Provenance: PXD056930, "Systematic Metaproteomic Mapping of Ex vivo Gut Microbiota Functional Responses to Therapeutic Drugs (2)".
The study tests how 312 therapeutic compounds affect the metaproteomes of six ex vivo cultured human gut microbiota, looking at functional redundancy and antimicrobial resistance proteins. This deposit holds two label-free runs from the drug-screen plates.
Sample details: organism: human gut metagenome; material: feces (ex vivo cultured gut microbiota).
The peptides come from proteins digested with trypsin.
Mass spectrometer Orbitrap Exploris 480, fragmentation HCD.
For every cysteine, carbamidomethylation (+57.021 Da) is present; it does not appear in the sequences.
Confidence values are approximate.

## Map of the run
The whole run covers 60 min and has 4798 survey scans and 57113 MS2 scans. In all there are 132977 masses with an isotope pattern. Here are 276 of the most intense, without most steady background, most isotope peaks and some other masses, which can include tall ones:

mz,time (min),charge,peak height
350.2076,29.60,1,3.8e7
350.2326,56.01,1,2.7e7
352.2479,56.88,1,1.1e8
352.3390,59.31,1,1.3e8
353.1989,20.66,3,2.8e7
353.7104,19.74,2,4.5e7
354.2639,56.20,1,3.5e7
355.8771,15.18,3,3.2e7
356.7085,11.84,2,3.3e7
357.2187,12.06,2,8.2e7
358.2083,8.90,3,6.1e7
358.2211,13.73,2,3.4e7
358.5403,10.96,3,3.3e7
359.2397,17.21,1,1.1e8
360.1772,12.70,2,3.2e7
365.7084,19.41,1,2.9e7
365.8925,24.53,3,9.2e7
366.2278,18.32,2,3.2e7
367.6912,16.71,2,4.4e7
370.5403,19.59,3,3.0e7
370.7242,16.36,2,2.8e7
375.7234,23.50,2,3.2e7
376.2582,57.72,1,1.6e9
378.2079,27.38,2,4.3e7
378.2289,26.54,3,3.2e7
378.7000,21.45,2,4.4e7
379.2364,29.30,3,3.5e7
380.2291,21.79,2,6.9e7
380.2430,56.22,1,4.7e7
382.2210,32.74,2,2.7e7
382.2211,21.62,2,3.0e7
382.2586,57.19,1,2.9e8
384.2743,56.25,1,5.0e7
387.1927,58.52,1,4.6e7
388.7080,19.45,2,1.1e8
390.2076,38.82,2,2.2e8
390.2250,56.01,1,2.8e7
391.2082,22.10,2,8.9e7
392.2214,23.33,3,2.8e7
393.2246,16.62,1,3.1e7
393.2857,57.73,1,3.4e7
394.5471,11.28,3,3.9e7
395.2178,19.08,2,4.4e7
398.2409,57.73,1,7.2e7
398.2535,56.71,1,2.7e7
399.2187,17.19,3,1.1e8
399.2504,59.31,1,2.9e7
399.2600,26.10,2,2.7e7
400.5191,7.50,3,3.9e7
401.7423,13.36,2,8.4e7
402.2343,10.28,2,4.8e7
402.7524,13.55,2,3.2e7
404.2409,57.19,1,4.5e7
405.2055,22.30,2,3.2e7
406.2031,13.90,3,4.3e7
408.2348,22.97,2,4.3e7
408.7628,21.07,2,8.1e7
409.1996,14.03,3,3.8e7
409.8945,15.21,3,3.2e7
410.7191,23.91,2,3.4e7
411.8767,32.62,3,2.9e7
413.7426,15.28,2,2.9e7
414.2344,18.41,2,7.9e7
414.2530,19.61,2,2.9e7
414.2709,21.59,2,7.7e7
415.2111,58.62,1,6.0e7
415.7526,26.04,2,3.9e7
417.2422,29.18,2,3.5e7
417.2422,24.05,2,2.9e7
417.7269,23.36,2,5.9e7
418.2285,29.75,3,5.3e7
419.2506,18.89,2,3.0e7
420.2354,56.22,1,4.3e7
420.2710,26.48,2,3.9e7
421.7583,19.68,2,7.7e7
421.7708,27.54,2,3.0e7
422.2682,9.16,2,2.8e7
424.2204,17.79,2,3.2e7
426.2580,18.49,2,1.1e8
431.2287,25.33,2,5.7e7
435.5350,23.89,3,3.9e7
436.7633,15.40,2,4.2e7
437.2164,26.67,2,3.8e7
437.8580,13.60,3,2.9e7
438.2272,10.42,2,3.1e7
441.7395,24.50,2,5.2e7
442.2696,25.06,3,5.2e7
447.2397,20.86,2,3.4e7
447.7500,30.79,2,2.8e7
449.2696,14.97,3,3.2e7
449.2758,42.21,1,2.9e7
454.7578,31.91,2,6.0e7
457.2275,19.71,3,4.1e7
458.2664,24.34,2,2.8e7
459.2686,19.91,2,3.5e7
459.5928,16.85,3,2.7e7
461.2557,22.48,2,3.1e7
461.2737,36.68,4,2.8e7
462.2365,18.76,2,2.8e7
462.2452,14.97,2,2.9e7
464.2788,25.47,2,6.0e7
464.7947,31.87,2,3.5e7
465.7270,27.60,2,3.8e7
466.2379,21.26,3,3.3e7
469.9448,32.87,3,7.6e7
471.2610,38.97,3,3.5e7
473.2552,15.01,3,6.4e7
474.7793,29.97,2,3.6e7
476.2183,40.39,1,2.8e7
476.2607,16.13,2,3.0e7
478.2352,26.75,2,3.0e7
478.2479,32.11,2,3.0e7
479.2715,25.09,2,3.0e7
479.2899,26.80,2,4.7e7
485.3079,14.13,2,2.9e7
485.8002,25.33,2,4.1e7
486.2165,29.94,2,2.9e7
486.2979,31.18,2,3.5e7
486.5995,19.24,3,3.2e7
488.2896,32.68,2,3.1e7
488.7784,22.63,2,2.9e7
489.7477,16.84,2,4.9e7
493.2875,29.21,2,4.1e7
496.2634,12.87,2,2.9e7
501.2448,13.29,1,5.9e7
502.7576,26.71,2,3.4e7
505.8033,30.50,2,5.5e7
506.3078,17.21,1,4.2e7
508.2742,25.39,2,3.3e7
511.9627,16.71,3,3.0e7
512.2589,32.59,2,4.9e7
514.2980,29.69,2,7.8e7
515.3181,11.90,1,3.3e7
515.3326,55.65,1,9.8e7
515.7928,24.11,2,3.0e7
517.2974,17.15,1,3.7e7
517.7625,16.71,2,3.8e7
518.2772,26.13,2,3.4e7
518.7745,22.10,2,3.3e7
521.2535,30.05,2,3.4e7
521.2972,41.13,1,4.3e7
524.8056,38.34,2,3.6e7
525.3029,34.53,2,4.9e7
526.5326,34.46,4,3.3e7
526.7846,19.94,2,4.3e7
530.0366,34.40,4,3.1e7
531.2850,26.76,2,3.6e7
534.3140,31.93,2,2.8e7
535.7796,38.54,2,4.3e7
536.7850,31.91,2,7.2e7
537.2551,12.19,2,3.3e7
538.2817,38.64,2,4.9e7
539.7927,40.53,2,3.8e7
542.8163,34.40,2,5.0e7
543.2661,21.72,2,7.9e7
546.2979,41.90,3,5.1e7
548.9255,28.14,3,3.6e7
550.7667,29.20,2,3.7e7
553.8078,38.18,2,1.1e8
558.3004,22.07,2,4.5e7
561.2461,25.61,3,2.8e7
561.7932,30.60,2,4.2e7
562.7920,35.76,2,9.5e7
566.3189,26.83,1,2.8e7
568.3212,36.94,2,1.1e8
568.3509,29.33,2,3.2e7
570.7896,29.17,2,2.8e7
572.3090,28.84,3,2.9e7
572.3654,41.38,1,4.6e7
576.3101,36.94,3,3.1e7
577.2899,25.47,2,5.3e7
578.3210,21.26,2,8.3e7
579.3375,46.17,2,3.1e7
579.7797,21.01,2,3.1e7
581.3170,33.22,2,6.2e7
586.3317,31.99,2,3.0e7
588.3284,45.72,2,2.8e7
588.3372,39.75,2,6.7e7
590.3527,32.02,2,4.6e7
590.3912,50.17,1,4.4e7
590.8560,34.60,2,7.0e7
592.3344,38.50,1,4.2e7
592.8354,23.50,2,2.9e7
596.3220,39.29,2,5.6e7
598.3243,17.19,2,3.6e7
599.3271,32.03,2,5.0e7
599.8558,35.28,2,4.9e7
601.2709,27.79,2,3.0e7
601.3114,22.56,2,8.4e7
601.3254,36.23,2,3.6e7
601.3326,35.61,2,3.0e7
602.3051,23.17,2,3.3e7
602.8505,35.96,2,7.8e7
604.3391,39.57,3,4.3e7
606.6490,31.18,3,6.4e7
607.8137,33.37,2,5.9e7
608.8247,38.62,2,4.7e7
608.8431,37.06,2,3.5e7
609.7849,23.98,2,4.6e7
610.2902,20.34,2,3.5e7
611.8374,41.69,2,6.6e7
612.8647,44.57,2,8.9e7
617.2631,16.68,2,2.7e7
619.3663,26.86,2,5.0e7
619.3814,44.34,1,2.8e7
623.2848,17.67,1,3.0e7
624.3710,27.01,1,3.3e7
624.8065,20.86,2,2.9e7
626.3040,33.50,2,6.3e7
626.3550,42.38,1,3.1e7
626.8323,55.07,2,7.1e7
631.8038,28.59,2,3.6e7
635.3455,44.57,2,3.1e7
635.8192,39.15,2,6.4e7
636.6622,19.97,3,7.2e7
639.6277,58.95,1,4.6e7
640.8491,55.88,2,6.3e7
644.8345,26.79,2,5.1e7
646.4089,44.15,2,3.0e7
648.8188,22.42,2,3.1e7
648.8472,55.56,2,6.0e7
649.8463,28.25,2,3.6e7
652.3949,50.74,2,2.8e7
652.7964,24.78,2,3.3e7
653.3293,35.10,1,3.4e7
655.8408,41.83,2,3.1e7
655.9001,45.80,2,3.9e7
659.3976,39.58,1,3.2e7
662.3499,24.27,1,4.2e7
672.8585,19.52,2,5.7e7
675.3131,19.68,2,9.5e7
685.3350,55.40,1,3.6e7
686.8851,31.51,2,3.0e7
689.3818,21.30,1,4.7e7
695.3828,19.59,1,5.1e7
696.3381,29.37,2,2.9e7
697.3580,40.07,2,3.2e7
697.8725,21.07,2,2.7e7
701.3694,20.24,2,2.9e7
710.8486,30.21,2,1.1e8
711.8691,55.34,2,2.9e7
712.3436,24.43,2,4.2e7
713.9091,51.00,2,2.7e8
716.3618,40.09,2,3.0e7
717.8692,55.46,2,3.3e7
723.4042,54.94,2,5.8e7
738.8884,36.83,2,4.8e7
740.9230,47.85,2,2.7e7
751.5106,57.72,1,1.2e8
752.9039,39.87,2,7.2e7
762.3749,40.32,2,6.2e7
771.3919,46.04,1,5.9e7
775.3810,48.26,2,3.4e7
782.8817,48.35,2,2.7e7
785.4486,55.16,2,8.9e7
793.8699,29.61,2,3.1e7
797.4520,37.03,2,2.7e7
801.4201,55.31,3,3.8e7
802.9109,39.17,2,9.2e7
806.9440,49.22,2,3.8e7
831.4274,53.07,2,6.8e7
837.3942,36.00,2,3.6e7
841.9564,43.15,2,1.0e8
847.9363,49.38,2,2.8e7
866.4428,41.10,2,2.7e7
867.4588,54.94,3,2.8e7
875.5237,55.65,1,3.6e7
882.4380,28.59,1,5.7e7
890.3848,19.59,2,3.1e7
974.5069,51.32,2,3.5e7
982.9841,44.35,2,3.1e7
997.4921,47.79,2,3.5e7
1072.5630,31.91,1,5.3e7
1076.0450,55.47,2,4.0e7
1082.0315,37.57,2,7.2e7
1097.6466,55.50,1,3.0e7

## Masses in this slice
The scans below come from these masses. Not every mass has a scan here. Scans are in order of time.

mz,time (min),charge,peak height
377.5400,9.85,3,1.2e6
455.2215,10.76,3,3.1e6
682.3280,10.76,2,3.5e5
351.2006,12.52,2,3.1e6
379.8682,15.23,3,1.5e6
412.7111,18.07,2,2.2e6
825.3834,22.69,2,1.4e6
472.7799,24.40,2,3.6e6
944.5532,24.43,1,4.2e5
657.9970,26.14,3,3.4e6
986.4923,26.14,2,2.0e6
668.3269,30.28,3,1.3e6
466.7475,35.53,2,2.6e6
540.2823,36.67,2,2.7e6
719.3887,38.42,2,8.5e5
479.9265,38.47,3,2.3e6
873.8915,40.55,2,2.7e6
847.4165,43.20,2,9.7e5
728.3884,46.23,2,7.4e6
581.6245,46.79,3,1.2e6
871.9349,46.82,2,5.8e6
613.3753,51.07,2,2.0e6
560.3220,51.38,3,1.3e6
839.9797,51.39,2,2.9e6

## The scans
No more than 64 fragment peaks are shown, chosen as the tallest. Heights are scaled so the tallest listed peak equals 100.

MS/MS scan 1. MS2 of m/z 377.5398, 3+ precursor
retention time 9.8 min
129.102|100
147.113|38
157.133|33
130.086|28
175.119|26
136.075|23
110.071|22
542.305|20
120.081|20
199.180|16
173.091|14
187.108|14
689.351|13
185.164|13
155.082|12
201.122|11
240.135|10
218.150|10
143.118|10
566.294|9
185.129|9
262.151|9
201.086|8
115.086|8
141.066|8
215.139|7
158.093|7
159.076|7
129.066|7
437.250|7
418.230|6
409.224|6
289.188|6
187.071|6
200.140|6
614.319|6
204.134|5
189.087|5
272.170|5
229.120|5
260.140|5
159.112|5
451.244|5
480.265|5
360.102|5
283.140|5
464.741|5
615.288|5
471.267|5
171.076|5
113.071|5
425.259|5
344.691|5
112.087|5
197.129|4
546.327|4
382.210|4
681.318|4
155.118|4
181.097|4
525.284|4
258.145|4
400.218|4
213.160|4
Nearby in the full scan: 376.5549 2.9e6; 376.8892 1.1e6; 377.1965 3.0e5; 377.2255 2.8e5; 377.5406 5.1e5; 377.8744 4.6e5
Peaks accounted for: y1 at 147.113, y2 at 218.150, y3 at 289.188, y4 at 418.230, y7 at 689.351, y8^2 at 409.224, b2 at 185.129, b6 at 614.319, y1-18 at 129.102, y1-17 at 130.086, y2-18 at 200.140, y2-17 at 201.122, y4-18 at 400.218, y6-17 at 615.288, y9-18^2 at 464.741, a2 at 157.133
Best match: ALEKGDVEAAK
Posterior probability: 99%

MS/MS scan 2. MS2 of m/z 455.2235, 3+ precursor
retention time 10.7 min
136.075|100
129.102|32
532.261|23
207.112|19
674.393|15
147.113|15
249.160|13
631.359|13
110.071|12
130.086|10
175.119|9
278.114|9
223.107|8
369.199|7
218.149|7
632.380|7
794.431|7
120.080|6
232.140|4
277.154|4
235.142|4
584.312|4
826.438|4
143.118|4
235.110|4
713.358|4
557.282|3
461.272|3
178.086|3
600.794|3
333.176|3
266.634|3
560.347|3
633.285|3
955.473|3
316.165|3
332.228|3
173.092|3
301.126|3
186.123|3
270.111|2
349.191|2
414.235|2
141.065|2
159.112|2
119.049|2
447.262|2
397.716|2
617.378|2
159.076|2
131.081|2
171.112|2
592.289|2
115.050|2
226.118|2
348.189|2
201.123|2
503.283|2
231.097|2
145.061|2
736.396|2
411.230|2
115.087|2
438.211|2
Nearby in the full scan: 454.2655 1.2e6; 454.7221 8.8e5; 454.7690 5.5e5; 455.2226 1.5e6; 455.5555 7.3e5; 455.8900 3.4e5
Peaks accounted for: y1 at 147.113, y3 at 332.228, y5 at 584.312, y6 at 713.358, y7 at 826.438, y8 at 955.473, y10^2 at 557.282, y11^2 at 600.794, y1-18 at 129.102, y1-17 at 130.086, b6-18 at 633.285, a2 at 223.107, int GT-28 at 131.081, int GT-18 at 141.065, int SG at 145.061, int GT at 159.076, int GK at 186.123, int TE at 231.097, int HDGK at 438.211, immonium H at 110.071, immonium Y at 136.075
Best match: YSGTELEHDGKK
Posterior probability: 99%

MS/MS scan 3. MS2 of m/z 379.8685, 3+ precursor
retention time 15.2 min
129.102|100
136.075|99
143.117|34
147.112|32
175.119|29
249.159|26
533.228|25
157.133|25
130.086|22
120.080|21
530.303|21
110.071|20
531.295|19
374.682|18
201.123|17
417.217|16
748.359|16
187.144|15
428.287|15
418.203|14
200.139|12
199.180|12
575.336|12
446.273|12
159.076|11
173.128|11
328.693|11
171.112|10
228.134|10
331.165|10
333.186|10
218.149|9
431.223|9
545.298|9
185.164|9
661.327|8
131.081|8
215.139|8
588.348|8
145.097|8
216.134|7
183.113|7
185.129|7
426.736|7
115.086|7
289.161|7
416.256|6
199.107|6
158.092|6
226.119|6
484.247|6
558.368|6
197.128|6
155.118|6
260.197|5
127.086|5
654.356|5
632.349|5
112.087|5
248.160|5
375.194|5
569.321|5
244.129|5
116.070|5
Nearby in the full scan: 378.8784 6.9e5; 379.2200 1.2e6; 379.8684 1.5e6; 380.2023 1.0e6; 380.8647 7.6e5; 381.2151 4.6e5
Peaks accounted for: y1 at 175.119, y3 at 289.161, y4 at 418.203, y5 at 533.228, y6 at 661.327, y6^2 at 331.165, y7 at 748.359, y7^2 at 374.682, y8^2 at 431.223, y1-17 at 158.092, a2 at 249.159, immonium R-17 at 112.087, immonium Y at 136.075
Best match: YILSKDEGGR
Posterior probability: 99%

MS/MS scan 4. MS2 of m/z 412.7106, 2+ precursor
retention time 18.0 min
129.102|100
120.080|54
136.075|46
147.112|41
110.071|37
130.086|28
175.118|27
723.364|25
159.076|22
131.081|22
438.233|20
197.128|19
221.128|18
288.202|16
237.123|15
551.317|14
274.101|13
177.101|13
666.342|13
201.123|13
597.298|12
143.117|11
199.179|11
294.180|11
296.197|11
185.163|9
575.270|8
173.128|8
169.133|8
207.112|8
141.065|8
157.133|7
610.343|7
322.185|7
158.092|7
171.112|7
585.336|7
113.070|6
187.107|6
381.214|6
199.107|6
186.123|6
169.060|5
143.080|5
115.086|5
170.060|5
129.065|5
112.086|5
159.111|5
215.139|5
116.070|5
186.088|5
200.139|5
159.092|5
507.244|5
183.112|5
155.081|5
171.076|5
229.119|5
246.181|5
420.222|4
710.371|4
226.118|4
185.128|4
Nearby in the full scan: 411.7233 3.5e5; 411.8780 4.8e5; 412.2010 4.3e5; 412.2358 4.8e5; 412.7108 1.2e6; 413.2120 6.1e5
Peaks accounted for: y1 at 147.112, y2 at 294.180, y3 at 381.214, y4 at 438.233, y5 at 551.317, y6 at 666.342, y7 at 723.364, b2 at 159.076, b3 at 274.101, y1-18 at 129.102, y1-17 at 130.086, y4-18 at 420.222, b2-18 at 141.065, a2 at 131.081, immonium F at 120.080
Best match: TGDIGSFK
Posterior probability: 99%

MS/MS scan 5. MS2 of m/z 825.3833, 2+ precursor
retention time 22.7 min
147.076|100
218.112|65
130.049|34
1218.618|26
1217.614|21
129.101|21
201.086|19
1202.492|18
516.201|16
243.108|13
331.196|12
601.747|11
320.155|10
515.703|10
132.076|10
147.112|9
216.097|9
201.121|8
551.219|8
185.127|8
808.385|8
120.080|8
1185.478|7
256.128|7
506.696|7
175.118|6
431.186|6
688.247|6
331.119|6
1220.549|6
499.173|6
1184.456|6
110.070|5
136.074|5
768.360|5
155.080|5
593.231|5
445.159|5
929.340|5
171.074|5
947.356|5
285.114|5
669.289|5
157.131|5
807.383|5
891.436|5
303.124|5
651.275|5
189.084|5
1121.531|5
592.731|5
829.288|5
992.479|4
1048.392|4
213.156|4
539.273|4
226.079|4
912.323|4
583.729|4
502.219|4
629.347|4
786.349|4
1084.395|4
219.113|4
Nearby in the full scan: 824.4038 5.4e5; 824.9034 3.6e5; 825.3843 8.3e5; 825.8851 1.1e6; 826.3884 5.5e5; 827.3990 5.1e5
Peaks accounted for: y1 at 147.076, y2 at 218.112, y3 at 331.196, b2 at 216.097, b3 at 331.119, b4 at 445.159, b5 at 516.201, b7 at 688.247, b10 at 947.356, y1-17 at 130.049, y2-17 at 201.086, b5-17 at 499.173, b9-17 at 829.288, b13-18 at 1202.492, a3 at 303.124, int LA-28 at 157.131, int LA at 185.127, int TV at 201.121, int NAG at 243.108
Best match: TNDNAGDGTTTATVLAQ
Posterior probability: 99%

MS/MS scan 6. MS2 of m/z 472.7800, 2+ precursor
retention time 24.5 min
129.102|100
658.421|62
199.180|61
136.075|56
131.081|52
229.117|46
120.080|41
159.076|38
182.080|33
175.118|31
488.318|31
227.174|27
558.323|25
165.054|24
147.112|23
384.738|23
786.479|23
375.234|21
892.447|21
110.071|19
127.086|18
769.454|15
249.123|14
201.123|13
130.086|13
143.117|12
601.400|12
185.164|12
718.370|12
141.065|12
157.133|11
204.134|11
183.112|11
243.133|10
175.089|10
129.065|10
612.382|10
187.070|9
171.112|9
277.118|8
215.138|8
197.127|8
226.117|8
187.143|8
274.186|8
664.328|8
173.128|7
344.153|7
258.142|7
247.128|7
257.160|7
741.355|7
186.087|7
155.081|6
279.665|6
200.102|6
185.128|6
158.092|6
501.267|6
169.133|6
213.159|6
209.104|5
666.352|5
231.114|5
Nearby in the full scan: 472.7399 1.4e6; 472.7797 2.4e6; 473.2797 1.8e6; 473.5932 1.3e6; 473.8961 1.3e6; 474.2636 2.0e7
Peaks accounted for: y1 at 175.118, y2 at 274.186, y3 at 375.234, y4 at 488.318, y5 at 601.400, y6 at 658.421, y7 at 786.479, b2 at 159.076, b4 at 344.153, y1-17 at 158.092, y2-17 at 257.160, y7-17 at 769.454, y7-18^2 at 384.738, b2-18 at 141.065, a2 at 131.081
Best match: SAQGILTVR
Posterior probability: 99%

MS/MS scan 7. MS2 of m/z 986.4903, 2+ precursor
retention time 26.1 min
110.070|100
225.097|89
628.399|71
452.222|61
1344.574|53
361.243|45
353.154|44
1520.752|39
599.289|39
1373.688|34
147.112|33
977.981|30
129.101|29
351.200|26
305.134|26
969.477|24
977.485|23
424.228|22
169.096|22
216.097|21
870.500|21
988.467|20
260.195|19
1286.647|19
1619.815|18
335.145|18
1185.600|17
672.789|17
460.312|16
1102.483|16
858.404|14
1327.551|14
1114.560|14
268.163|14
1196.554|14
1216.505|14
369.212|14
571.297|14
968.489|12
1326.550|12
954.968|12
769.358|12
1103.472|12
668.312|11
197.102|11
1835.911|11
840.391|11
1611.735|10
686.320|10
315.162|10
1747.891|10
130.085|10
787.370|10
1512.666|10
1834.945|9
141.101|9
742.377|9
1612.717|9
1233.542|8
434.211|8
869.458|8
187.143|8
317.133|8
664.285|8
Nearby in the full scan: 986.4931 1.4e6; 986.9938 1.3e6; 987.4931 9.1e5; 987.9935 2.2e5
Peaks accounted for: y1 at 147.112, y2 at 260.195, y3 at 361.243, y4 at 460.312, y6 at 628.399, y8 at 870.500, y10 at 1114.560, y11 at 1185.600, y12 at 1286.647, y13 at 1373.688, y14 at 1520.752, y15 at 1619.815, y16 at 1747.891, b2 at 225.097, b3 at 353.154, b4 at 452.222, b5 at 599.289, b6 at 686.320, b7 at 787.370, b8 at 858.404, b10 at 1102.483, b11 at 1216.505, b12 at 1344.574, b12^2 at 672.789, b14 at 1512.666, b15 at 1611.735, y1-18 at 129.101, y1-17 at 130.085, y9-17 at 968.489, b3-18 at 335.145, b4-18 at 434.211, b6-18 at 668.312, b7-18 at 769.358, b8-18 at 840.391, b12-18 at 1326.550, b12-17 at 1327.551, b12-17^2 at 664.285, a2 at 197.102, a4 at 424.228, a5 at 571.297, precursor-18^2 at 977.485, precursor-17^2 at 977.981, int PA-28 at 141.101, int PA at 169.096, int SQ at 216.097, int PAV at 268.163, int SQV at 315.162, int PAVT at 369.212, immonium H at 110.070
Best match: HSQVFSTAEDNQPAVTIK
Posterior probability: 99%

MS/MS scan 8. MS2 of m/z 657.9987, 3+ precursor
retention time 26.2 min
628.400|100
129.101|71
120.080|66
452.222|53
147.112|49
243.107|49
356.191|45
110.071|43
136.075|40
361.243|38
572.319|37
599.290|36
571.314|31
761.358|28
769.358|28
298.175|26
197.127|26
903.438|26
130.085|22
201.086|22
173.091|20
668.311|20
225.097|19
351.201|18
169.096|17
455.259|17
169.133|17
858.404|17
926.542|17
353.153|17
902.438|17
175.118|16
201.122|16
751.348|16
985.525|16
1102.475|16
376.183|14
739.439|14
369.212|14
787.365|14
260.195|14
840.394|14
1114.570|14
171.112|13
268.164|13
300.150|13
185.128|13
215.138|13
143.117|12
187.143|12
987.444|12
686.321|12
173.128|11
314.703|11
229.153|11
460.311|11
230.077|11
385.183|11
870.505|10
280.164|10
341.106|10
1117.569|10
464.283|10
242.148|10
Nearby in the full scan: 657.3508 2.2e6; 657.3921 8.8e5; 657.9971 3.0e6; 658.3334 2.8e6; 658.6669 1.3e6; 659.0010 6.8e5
The same neutral mass as scan 7, in a different charge state and at about the same time. The peaks in common include scan 7's b10, y1, y2, y3, y4, y6, y8 and y10.
Peaks accounted for: y1 at 147.112, y2 at 260.195, y3 at 361.243, y4 at 460.311, y6 at 628.400, y6^2 at 314.703, y8 at 870.505, y9 at 985.525, y10 at 1114.570, b2 at 225.097, b3 at 353.153, b4 at 452.222, b5 at 599.290, b5^2 at 300.150, b6 at 686.321, b7 at 787.365, b8 at 858.404, b9 at 987.444, b10 at 1102.475, y1-18 at 129.101, y1-17 at 130.085, y7-17 at 739.439, b6-18 at 668.311, b7-18 at 769.358, b7-18^2 at 385.183, b8-18 at 840.394, int AV-28 at 143.117, int PA at 169.096, int AV at 171.112, int TA at 173.091, int VT-28 at 173.128, int TI-28 at 187.143, int TI-18 at 197.127, int AE at 201.086, int VT at 201.122, int TI at 215.138, int DN at 230.077, int NQ at 243.107, int PAV at 268.164, int PAVT at 369.212, immonium H at 110.071, immonium F at 120.080
Best match: HSQVFSTAEDNQPAVTIK
Posterior probability: 99%

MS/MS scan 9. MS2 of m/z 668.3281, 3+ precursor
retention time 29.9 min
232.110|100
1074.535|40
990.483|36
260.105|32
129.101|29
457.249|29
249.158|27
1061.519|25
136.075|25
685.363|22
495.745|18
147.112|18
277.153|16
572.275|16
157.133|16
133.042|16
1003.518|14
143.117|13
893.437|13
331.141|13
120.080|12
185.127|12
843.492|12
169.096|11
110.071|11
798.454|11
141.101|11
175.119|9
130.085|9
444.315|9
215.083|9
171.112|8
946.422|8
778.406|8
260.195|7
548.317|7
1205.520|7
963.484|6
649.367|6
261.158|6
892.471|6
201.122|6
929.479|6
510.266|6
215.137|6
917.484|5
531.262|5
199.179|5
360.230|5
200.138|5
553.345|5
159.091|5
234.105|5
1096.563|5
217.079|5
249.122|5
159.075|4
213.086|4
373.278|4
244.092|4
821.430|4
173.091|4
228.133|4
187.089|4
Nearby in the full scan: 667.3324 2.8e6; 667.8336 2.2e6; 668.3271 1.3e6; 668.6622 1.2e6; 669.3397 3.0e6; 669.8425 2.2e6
Peaks accounted for: y1 at 175.119, y4 at 457.249, y5 at 572.275, y6 at 685.363, y7 at 798.454, y8 at 929.479, b5 at 510.266, b9 at 946.422, b11 at 1205.520, immonium H at 110.071, immonium Y at 136.075
Best match: TTVHAYTGDQMILDGPQR
Posterior probability: 90%

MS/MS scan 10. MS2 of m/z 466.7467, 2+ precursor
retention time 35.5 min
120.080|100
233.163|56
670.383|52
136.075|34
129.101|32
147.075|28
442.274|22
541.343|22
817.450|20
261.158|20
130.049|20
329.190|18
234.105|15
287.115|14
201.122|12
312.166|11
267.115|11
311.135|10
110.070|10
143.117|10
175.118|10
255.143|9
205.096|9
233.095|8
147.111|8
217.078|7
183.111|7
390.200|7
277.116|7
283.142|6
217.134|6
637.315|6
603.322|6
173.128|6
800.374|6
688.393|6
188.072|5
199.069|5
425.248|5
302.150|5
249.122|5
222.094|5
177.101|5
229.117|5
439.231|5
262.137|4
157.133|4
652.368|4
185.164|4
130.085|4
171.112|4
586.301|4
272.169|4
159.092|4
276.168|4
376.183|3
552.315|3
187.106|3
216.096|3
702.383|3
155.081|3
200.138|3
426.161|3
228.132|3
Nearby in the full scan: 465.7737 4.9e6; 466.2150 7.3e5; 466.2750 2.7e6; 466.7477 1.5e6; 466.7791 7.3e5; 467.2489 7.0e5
Peaks accounted for: y1 at 147.075, y2 at 234.105, b2 at 276.168, b3 at 439.231, b4 at 586.301, y1-17 at 130.049, y2-18 at 216.096, y2-17 at 217.078, int KYFL at 552.315, immonium F at 120.080, immonium Y at 136.075
Best match: FKYFLSQ
Posterior probability: 60%

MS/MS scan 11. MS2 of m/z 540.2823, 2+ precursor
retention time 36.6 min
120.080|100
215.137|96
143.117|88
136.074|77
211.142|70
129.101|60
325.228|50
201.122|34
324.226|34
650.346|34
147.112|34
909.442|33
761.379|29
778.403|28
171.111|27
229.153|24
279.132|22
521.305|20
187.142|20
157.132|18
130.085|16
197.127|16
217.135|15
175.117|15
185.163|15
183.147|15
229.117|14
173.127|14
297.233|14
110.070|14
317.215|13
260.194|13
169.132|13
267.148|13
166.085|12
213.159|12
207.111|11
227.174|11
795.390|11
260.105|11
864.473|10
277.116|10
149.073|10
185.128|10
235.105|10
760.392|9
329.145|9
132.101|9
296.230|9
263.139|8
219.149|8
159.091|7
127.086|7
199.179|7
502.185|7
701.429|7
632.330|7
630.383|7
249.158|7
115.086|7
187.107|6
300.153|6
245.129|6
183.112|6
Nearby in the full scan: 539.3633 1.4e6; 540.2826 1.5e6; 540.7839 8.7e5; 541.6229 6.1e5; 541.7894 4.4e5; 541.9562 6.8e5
Peaks accounted for: y1 at 147.112, y2 at 260.194, y3 at 317.215, y5 at 521.305, y6 at 650.346, y7 at 778.403, y8 at 909.442, b2 at 171.111, y1-18 at 129.101, y1-17 at 130.085, y6-18 at 632.330, y7-18 at 760.392, y7-17 at 761.379, a2 at 143.117, immonium F at 120.080
Best match: GLMQEGFGLK
Posterior probability: 99%

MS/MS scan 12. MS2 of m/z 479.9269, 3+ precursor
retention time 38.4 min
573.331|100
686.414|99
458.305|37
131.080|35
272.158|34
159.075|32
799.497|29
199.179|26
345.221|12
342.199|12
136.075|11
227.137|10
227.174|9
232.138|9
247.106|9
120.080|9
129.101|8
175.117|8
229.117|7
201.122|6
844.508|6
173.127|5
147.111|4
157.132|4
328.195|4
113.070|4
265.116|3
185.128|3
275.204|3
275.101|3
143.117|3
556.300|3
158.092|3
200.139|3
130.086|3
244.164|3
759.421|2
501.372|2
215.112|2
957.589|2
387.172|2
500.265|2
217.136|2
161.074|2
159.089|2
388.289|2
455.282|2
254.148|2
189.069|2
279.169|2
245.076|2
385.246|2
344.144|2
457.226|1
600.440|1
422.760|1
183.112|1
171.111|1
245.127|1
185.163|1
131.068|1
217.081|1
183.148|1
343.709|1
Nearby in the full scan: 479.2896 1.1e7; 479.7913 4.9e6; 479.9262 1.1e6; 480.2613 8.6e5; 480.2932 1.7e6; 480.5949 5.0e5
Peaks accounted for: y1 at 147.111, y2 at 275.204, y3 at 388.289, y4 at 501.372, y5 at 600.440, y7 at 844.508, y7^2 at 422.760, y8 at 957.589, y10^2 at 573.331, y1-18 at 129.101, y1-17 at 130.086, b2-18 at 275.101, a2 at 265.116, int EVL at 342.199, int DEV at 344.144, int EVLI at 455.282, int IDEV at 457.226, immonium Y at 136.075
Best match: EYGMIDEVLIKK
Posterior probability: 99%

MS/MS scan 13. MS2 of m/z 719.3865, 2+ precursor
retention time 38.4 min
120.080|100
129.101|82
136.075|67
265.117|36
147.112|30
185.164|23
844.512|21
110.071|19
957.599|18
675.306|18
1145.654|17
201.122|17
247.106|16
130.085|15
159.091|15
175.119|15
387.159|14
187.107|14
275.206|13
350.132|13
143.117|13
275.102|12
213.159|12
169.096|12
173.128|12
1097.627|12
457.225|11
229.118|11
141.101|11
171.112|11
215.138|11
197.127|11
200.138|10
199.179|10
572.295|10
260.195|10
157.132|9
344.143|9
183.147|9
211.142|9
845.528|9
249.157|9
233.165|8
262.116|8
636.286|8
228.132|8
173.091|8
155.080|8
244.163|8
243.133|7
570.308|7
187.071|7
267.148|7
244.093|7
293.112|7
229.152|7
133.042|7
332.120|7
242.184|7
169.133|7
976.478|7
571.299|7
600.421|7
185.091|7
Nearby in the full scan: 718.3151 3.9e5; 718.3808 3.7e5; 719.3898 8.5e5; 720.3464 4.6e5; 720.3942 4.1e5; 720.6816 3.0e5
Same neutral mass as scan 12, at another charge and at about the same time. Shared peaks include scan 12's y1, y2, y7 and y8.
Peaks accounted for: y1 at 147.112, y2 at 275.206, y7 at 844.512, y8 at 957.599, y10 at 1145.654, b2 at 293.112, b3 at 350.132, y1-18 at 129.101, y1-17 at 130.085, b2-18 at 275.102, b3-18 at 332.120, a2 at 265.117, int DEV at 344.143, int IDEV at 457.225, immonium Y at 136.075
Best match: EYGMIDEVLIKK
Posterior probability: 99%

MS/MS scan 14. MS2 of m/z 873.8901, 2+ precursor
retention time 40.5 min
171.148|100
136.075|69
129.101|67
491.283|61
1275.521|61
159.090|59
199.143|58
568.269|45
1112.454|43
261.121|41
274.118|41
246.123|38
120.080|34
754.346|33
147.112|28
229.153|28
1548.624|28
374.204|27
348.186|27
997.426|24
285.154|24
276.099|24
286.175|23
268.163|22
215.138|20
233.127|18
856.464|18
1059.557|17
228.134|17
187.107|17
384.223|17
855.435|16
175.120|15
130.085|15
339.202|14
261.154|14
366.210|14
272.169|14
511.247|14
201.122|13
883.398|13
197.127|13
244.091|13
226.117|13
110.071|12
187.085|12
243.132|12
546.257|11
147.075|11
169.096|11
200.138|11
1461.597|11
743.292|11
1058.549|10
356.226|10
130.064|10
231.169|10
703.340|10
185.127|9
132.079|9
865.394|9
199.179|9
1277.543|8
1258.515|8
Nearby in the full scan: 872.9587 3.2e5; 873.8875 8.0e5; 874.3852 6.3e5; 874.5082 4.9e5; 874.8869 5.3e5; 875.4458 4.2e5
Peaks accounted for: y1 at 147.112, y2 at 261.154, y3 at 348.186, y4 at 511.247, y5 at 568.269, y6 at 754.346, y7 at 883.398, y8 at 997.426, y9 at 1112.454, y10 at 1275.521, y11 at 1461.597, y12 at 1548.624, b2 at 199.143, b3 at 286.175, y1-18 at 129.101, y1-17 at 130.085, b3-18 at 268.163, a2 at 171.148, int VS-18 at 169.096, int VS at 187.107, int NE at 244.091, int SW-28 at 246.123, int SW at 274.118, immonium Y at 136.075, immonium W at 159.090
Best match: VVSWYDNEWGYSNK
Posterior probability: 99%

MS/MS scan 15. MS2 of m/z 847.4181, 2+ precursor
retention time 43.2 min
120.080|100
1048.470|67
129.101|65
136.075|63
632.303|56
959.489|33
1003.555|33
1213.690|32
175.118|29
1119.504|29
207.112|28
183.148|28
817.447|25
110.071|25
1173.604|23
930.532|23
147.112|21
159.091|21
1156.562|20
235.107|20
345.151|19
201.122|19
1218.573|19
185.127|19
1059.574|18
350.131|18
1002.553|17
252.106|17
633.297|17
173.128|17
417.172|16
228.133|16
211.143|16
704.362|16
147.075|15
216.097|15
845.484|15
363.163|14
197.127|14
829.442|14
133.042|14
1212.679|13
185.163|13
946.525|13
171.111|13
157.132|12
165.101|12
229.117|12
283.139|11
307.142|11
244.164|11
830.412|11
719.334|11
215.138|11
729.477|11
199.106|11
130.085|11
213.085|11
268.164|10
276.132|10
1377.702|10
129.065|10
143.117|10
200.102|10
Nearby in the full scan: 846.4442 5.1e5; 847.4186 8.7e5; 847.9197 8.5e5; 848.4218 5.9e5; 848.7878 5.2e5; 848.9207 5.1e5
Peaks accounted for: y1 at 147.112, y2 at 307.142, y5 at 632.303, y9 at 1048.470, y10 at 1119.504, y11 at 1218.573, b2 at 129.065, b3 at 216.097, b4 at 363.163, y1-18 at 129.101, y1-17 at 130.085, b4-18 at 345.151, int VAP at 268.164, int PGFD at 417.172, immonium F at 120.080, immonium C(cam) at 133.042
Best match: GASFIVAPGFDPEVCK
Posterior probability: 99%

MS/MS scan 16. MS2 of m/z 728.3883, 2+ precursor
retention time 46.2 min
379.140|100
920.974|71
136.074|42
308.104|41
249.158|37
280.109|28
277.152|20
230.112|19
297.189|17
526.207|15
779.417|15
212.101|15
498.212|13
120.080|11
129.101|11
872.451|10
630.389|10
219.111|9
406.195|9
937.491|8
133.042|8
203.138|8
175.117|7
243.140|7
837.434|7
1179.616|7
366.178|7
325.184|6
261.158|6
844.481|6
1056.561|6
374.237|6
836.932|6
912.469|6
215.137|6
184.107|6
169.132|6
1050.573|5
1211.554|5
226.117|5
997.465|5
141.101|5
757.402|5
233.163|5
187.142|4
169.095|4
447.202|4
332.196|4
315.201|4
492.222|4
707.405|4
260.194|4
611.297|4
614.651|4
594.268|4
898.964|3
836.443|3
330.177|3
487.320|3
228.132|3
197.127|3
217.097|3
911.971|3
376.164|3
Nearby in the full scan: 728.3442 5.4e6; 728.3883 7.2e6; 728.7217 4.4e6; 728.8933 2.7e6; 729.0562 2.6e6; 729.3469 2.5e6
Peaks accounted for: y2 at 260.194, y3 at 374.237, y4 at 487.320, y6 at 707.405, y7 at 836.443, y8 at 937.491, y9 at 1050.573, y10 at 1179.616, b2 at 277.152, b3 at 406.195, a2 at 249.158, immonium Y at 136.074
Best match: YLELTEGYINKL
Posterior probability: 95%

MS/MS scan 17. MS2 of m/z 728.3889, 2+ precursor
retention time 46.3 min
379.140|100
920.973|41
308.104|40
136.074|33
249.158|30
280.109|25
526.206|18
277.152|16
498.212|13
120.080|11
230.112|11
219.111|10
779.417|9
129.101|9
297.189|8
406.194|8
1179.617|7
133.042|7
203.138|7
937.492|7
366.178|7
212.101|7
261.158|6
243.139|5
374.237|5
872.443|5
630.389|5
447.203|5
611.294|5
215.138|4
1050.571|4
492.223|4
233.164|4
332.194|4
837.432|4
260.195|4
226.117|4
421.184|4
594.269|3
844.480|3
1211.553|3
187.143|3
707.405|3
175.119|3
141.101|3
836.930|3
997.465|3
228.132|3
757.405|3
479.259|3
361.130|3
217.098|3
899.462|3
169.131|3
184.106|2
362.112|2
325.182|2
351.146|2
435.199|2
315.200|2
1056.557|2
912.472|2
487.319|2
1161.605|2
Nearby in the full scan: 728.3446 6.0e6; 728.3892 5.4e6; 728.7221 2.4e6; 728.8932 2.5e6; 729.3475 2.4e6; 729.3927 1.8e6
Same precursor as scan 16 and at about the same time. The peaks in common include scan 16's b3, y2, y3, y4, y6, y8, y9 and y10.
Peaks accounted for: y2 at 260.195, y3 at 374.237, y4 at 487.319, y6 at 707.405, y8 at 937.492, y9 at 1050.571, y10 at 1179.617, b2 at 277.152, b3 at 406.194, y10-18 at 1161.605, a2 at 249.158, immonium Y at 136.074
Best match: YLELTEGYINKL
Posterior probability: 95%

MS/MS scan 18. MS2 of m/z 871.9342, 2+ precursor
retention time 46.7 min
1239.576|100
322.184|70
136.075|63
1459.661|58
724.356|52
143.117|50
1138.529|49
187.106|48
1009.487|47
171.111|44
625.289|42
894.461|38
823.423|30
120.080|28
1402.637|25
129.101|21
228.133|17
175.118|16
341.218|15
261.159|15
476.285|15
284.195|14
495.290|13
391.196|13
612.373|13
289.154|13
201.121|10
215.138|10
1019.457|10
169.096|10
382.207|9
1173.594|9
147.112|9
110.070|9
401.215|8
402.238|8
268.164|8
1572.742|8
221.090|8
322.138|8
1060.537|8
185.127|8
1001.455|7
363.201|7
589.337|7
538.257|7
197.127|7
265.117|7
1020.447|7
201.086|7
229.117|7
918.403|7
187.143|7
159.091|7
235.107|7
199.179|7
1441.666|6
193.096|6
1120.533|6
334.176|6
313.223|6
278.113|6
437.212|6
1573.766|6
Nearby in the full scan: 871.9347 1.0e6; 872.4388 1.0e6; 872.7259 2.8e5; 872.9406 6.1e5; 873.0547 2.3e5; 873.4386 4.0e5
Peaks accounted for: y5 at 538.257, y6 at 625.289, y7 at 724.356, y8 at 823.423, y9 at 894.461, y10 at 1009.487, y11 at 1138.529, y12 at 1239.576, y13 at 1402.637, y14 at 1459.661, y15 at 1572.742, b2 at 171.111, b3 at 284.195, b4 at 341.218, y11-18 at 1120.533, y14-18 at 1441.666, a2 at 143.117, a4 at 313.223, int VS-18 at 169.096, int VS at 187.106, int FL at 261.159, int YT at 265.117, int GYT at 322.138, int LGY at 334.176, immonium F at 120.080, immonium Y at 136.075
Best match: GILGYTEDAVVSSDFLG
Posterior probability: 90%

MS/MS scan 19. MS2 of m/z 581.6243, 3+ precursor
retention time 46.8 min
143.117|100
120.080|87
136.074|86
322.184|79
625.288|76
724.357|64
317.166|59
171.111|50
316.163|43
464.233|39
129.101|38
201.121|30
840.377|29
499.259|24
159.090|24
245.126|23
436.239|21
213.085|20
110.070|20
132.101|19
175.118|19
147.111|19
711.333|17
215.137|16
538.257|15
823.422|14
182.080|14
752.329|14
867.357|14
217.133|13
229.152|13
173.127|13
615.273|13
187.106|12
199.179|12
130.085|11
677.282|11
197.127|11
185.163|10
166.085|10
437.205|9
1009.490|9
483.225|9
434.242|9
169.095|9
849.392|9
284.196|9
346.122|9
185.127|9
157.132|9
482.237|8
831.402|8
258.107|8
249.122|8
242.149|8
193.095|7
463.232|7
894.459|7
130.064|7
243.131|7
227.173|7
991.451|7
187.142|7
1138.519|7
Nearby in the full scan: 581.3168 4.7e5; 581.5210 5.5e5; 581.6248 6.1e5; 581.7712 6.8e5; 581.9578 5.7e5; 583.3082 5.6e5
The same neutral mass as scan 18, at another charge and at about the same time. Shared peaks include scan 18's b3, y5, y6, y7, y8, y9, y10 and y11.
Peaks accounted for: y5 at 538.257, y6 at 625.288, y7 at 724.357, y8 at 823.422, y9 at 894.459, y10 at 1009.490, y11 at 1138.519, b2 at 171.111, b3 at 284.196, b8 at 849.392, b8-18 at 831.402, a2 at 143.117, int TED at 346.122, immonium F at 120.080, immonium Y at 136.074
Best match: GILGYTEDAVVSSDFLG
Posterior probability: 99%

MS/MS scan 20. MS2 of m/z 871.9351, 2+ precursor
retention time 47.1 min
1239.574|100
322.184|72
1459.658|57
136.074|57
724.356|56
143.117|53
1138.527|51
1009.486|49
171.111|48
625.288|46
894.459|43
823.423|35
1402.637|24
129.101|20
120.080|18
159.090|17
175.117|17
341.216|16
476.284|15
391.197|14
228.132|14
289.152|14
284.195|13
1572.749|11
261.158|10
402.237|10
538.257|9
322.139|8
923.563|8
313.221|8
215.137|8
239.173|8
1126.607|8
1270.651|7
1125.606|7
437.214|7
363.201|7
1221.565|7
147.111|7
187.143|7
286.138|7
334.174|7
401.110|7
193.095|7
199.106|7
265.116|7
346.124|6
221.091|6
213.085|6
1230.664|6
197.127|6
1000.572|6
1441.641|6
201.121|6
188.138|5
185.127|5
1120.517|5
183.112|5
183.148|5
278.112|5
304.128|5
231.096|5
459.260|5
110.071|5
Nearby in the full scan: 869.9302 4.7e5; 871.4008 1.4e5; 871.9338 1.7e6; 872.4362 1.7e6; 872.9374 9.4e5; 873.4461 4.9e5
Same precursor as scan 18 and at about the same time. Shared peaks include that scan's y8, y9, y10, y11, y12, y13, y14 and y15.
Peaks accounted for: y5 at 538.257, y6 at 625.288, y7 at 724.356, y8 at 823.423, y9 at 894.459, y10 at 1009.486, y11 at 1138.527, y12 at 1239.574, y13 at 1402.637, y14 at 1459.658, y15 at 1572.749, b2 at 171.111, b3 at 284.195, b4 at 341.216, y11-18 at 1120.517, y12-18 at 1221.565, y14-18 at 1441.641, a2 at 143.117, a4 at 313.221, int GY at 221.091, int TE at 231.096, int FL at 261.158, int YT at 265.116, int DAV at 286.138, int GYT-18 at 304.128, int GYT at 322.139, int LGY at 334.174, int TED at 346.124, immonium F at 120.080, immonium Y at 136.074
Best match: GILGYTEDAVVSSDFLG
Posterior probability: 90%

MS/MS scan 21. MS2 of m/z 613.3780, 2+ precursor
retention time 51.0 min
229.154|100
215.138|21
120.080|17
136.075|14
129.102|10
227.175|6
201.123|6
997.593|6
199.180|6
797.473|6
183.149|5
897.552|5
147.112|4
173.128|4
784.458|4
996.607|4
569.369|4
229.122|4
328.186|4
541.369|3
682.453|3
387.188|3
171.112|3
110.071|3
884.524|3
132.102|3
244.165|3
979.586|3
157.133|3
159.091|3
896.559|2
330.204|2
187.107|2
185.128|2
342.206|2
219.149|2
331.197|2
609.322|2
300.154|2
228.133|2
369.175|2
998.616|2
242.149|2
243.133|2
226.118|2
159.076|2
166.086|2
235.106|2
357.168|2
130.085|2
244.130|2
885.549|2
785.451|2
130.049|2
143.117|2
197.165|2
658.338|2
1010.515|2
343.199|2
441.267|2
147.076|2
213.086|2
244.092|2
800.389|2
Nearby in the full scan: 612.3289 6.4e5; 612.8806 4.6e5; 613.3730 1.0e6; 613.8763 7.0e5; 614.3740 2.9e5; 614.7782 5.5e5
Peaks accounted for: y1 at 132.102, y2 at 229.154, y3 at 330.204, b2 at 244.130, b3 at 343.199, b5 at 569.369, b6 at 682.453, b7 at 797.473, b8 at 896.559, b9 at 997.593, b2-18 at 226.118, b9-18 at 979.586, a5 at 541.369, int VT-28 at 173.128, int LL-28 at 199.180, int VT at 201.123, int LL at 227.175, int DVL at 328.186, int LLD at 342.206
Best match: KDVLLLDVTPL
Posterior probability: 99%

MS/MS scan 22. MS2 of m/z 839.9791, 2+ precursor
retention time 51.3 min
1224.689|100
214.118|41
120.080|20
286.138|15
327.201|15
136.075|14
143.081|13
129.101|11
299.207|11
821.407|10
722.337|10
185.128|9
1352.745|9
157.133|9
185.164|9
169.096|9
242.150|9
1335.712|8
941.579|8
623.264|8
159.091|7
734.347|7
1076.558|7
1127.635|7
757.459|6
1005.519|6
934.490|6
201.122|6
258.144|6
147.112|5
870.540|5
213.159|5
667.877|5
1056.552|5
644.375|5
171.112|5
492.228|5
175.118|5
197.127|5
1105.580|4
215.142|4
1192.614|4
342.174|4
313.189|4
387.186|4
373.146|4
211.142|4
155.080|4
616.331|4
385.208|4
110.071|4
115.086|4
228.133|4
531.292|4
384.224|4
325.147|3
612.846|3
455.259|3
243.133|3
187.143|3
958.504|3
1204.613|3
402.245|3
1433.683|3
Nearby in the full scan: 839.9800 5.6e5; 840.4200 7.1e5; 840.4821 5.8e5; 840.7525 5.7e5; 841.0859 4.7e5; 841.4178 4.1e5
Peaks accounted for: y1 at 175.118, y3 at 402.245, y5 at 644.375, y6 at 757.459, y7 at 870.540, y8 at 941.579, y10 at 1127.635, y11 at 1224.689, y11^2 at 612.846, y12 at 1352.745, b2 at 143.081, b3 at 214.118, b4 at 327.201, b5 at 455.259, y12-17 at 1335.712, y12-18^2 at 667.877, a2 at 115.086, a4 at 299.207, int PG at 155.080, int AL-28 at 157.133, int AL at 185.128, int NL at 228.133, int LQ at 242.150, int LE at 243.133, int AALQ at 384.224
Best match: AAALQPGEALLLENLR
Posterior probability: 99%

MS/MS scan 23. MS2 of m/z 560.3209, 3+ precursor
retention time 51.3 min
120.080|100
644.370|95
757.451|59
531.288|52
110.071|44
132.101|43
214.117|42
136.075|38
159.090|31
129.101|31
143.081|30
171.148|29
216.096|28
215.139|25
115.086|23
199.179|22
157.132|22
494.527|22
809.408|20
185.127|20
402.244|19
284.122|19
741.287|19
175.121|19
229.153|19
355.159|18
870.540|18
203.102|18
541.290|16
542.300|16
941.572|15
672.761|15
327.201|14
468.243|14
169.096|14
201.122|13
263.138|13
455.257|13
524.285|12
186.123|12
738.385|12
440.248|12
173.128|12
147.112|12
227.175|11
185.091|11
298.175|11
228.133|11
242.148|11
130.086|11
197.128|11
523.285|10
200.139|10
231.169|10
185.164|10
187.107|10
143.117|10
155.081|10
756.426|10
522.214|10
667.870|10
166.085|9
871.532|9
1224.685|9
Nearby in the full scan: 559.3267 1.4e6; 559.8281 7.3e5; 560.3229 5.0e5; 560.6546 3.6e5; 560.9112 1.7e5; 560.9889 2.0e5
Same neutral mass as scan 22, at another charge and at about the same time. The peaks in common include that scan's b5, y1, y3, y5, y6, y7, y8 and y11.
Peaks accounted for: y1 at 175.121, y3 at 402.244, y4 at 531.288, y5 at 644.370, y6 at 757.451, y7 at 870.540, y8 at 941.572, y11 at 1224.685, b2 at 143.081, b3 at 214.117, b4 at 327.201, b5 at 455.257, b8 at 738.385, b9 at 809.408, y12-18^2 at 667.870, a2 at 115.086, a3 at 186.123, int PGE at 284.122, int PGEA at 355.159, int PGEAL at 468.243
Best match: AAALQPGEALLLENLR
Posterior probability: 99%

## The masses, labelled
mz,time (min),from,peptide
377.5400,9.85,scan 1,ALEKGDVEAAK
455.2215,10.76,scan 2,YSGTELEHDGKK
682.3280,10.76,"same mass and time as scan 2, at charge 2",YSGTELEHDGKK
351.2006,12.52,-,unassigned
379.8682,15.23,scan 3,YILSKDEGGR
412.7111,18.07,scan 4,TGDIGSFK
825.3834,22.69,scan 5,TNDNAGDGTTTATVLAQ
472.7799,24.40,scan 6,SAQGILTVR
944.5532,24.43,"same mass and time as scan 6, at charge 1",SAQGILTVR
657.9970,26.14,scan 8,HSQVFSTAEDNQPAVTIK
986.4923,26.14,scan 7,HSQVFSTAEDNQPAVTIK
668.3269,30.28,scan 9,TTVHAYTGDQMILDGPQR
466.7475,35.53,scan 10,FKYFLSQ (uncertain)
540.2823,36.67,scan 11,GLMQEGFGLK
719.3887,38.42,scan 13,EYGMIDEVLIKK
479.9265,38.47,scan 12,EYGMIDEVLIKK
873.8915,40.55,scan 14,VVSWYDNEWGYSNK
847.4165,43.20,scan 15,GASFIVAPGFDPEVCK
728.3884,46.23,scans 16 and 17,YLELTEGYINKL
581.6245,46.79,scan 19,GILGYTEDAVVSSDFLG
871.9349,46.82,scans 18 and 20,GILGYTEDAVVSSDFLG
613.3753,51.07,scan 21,KDVLLLDVTPL
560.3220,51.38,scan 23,AAALQPGEALLLENLR
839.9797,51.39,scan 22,AAALQPGEALLLENLR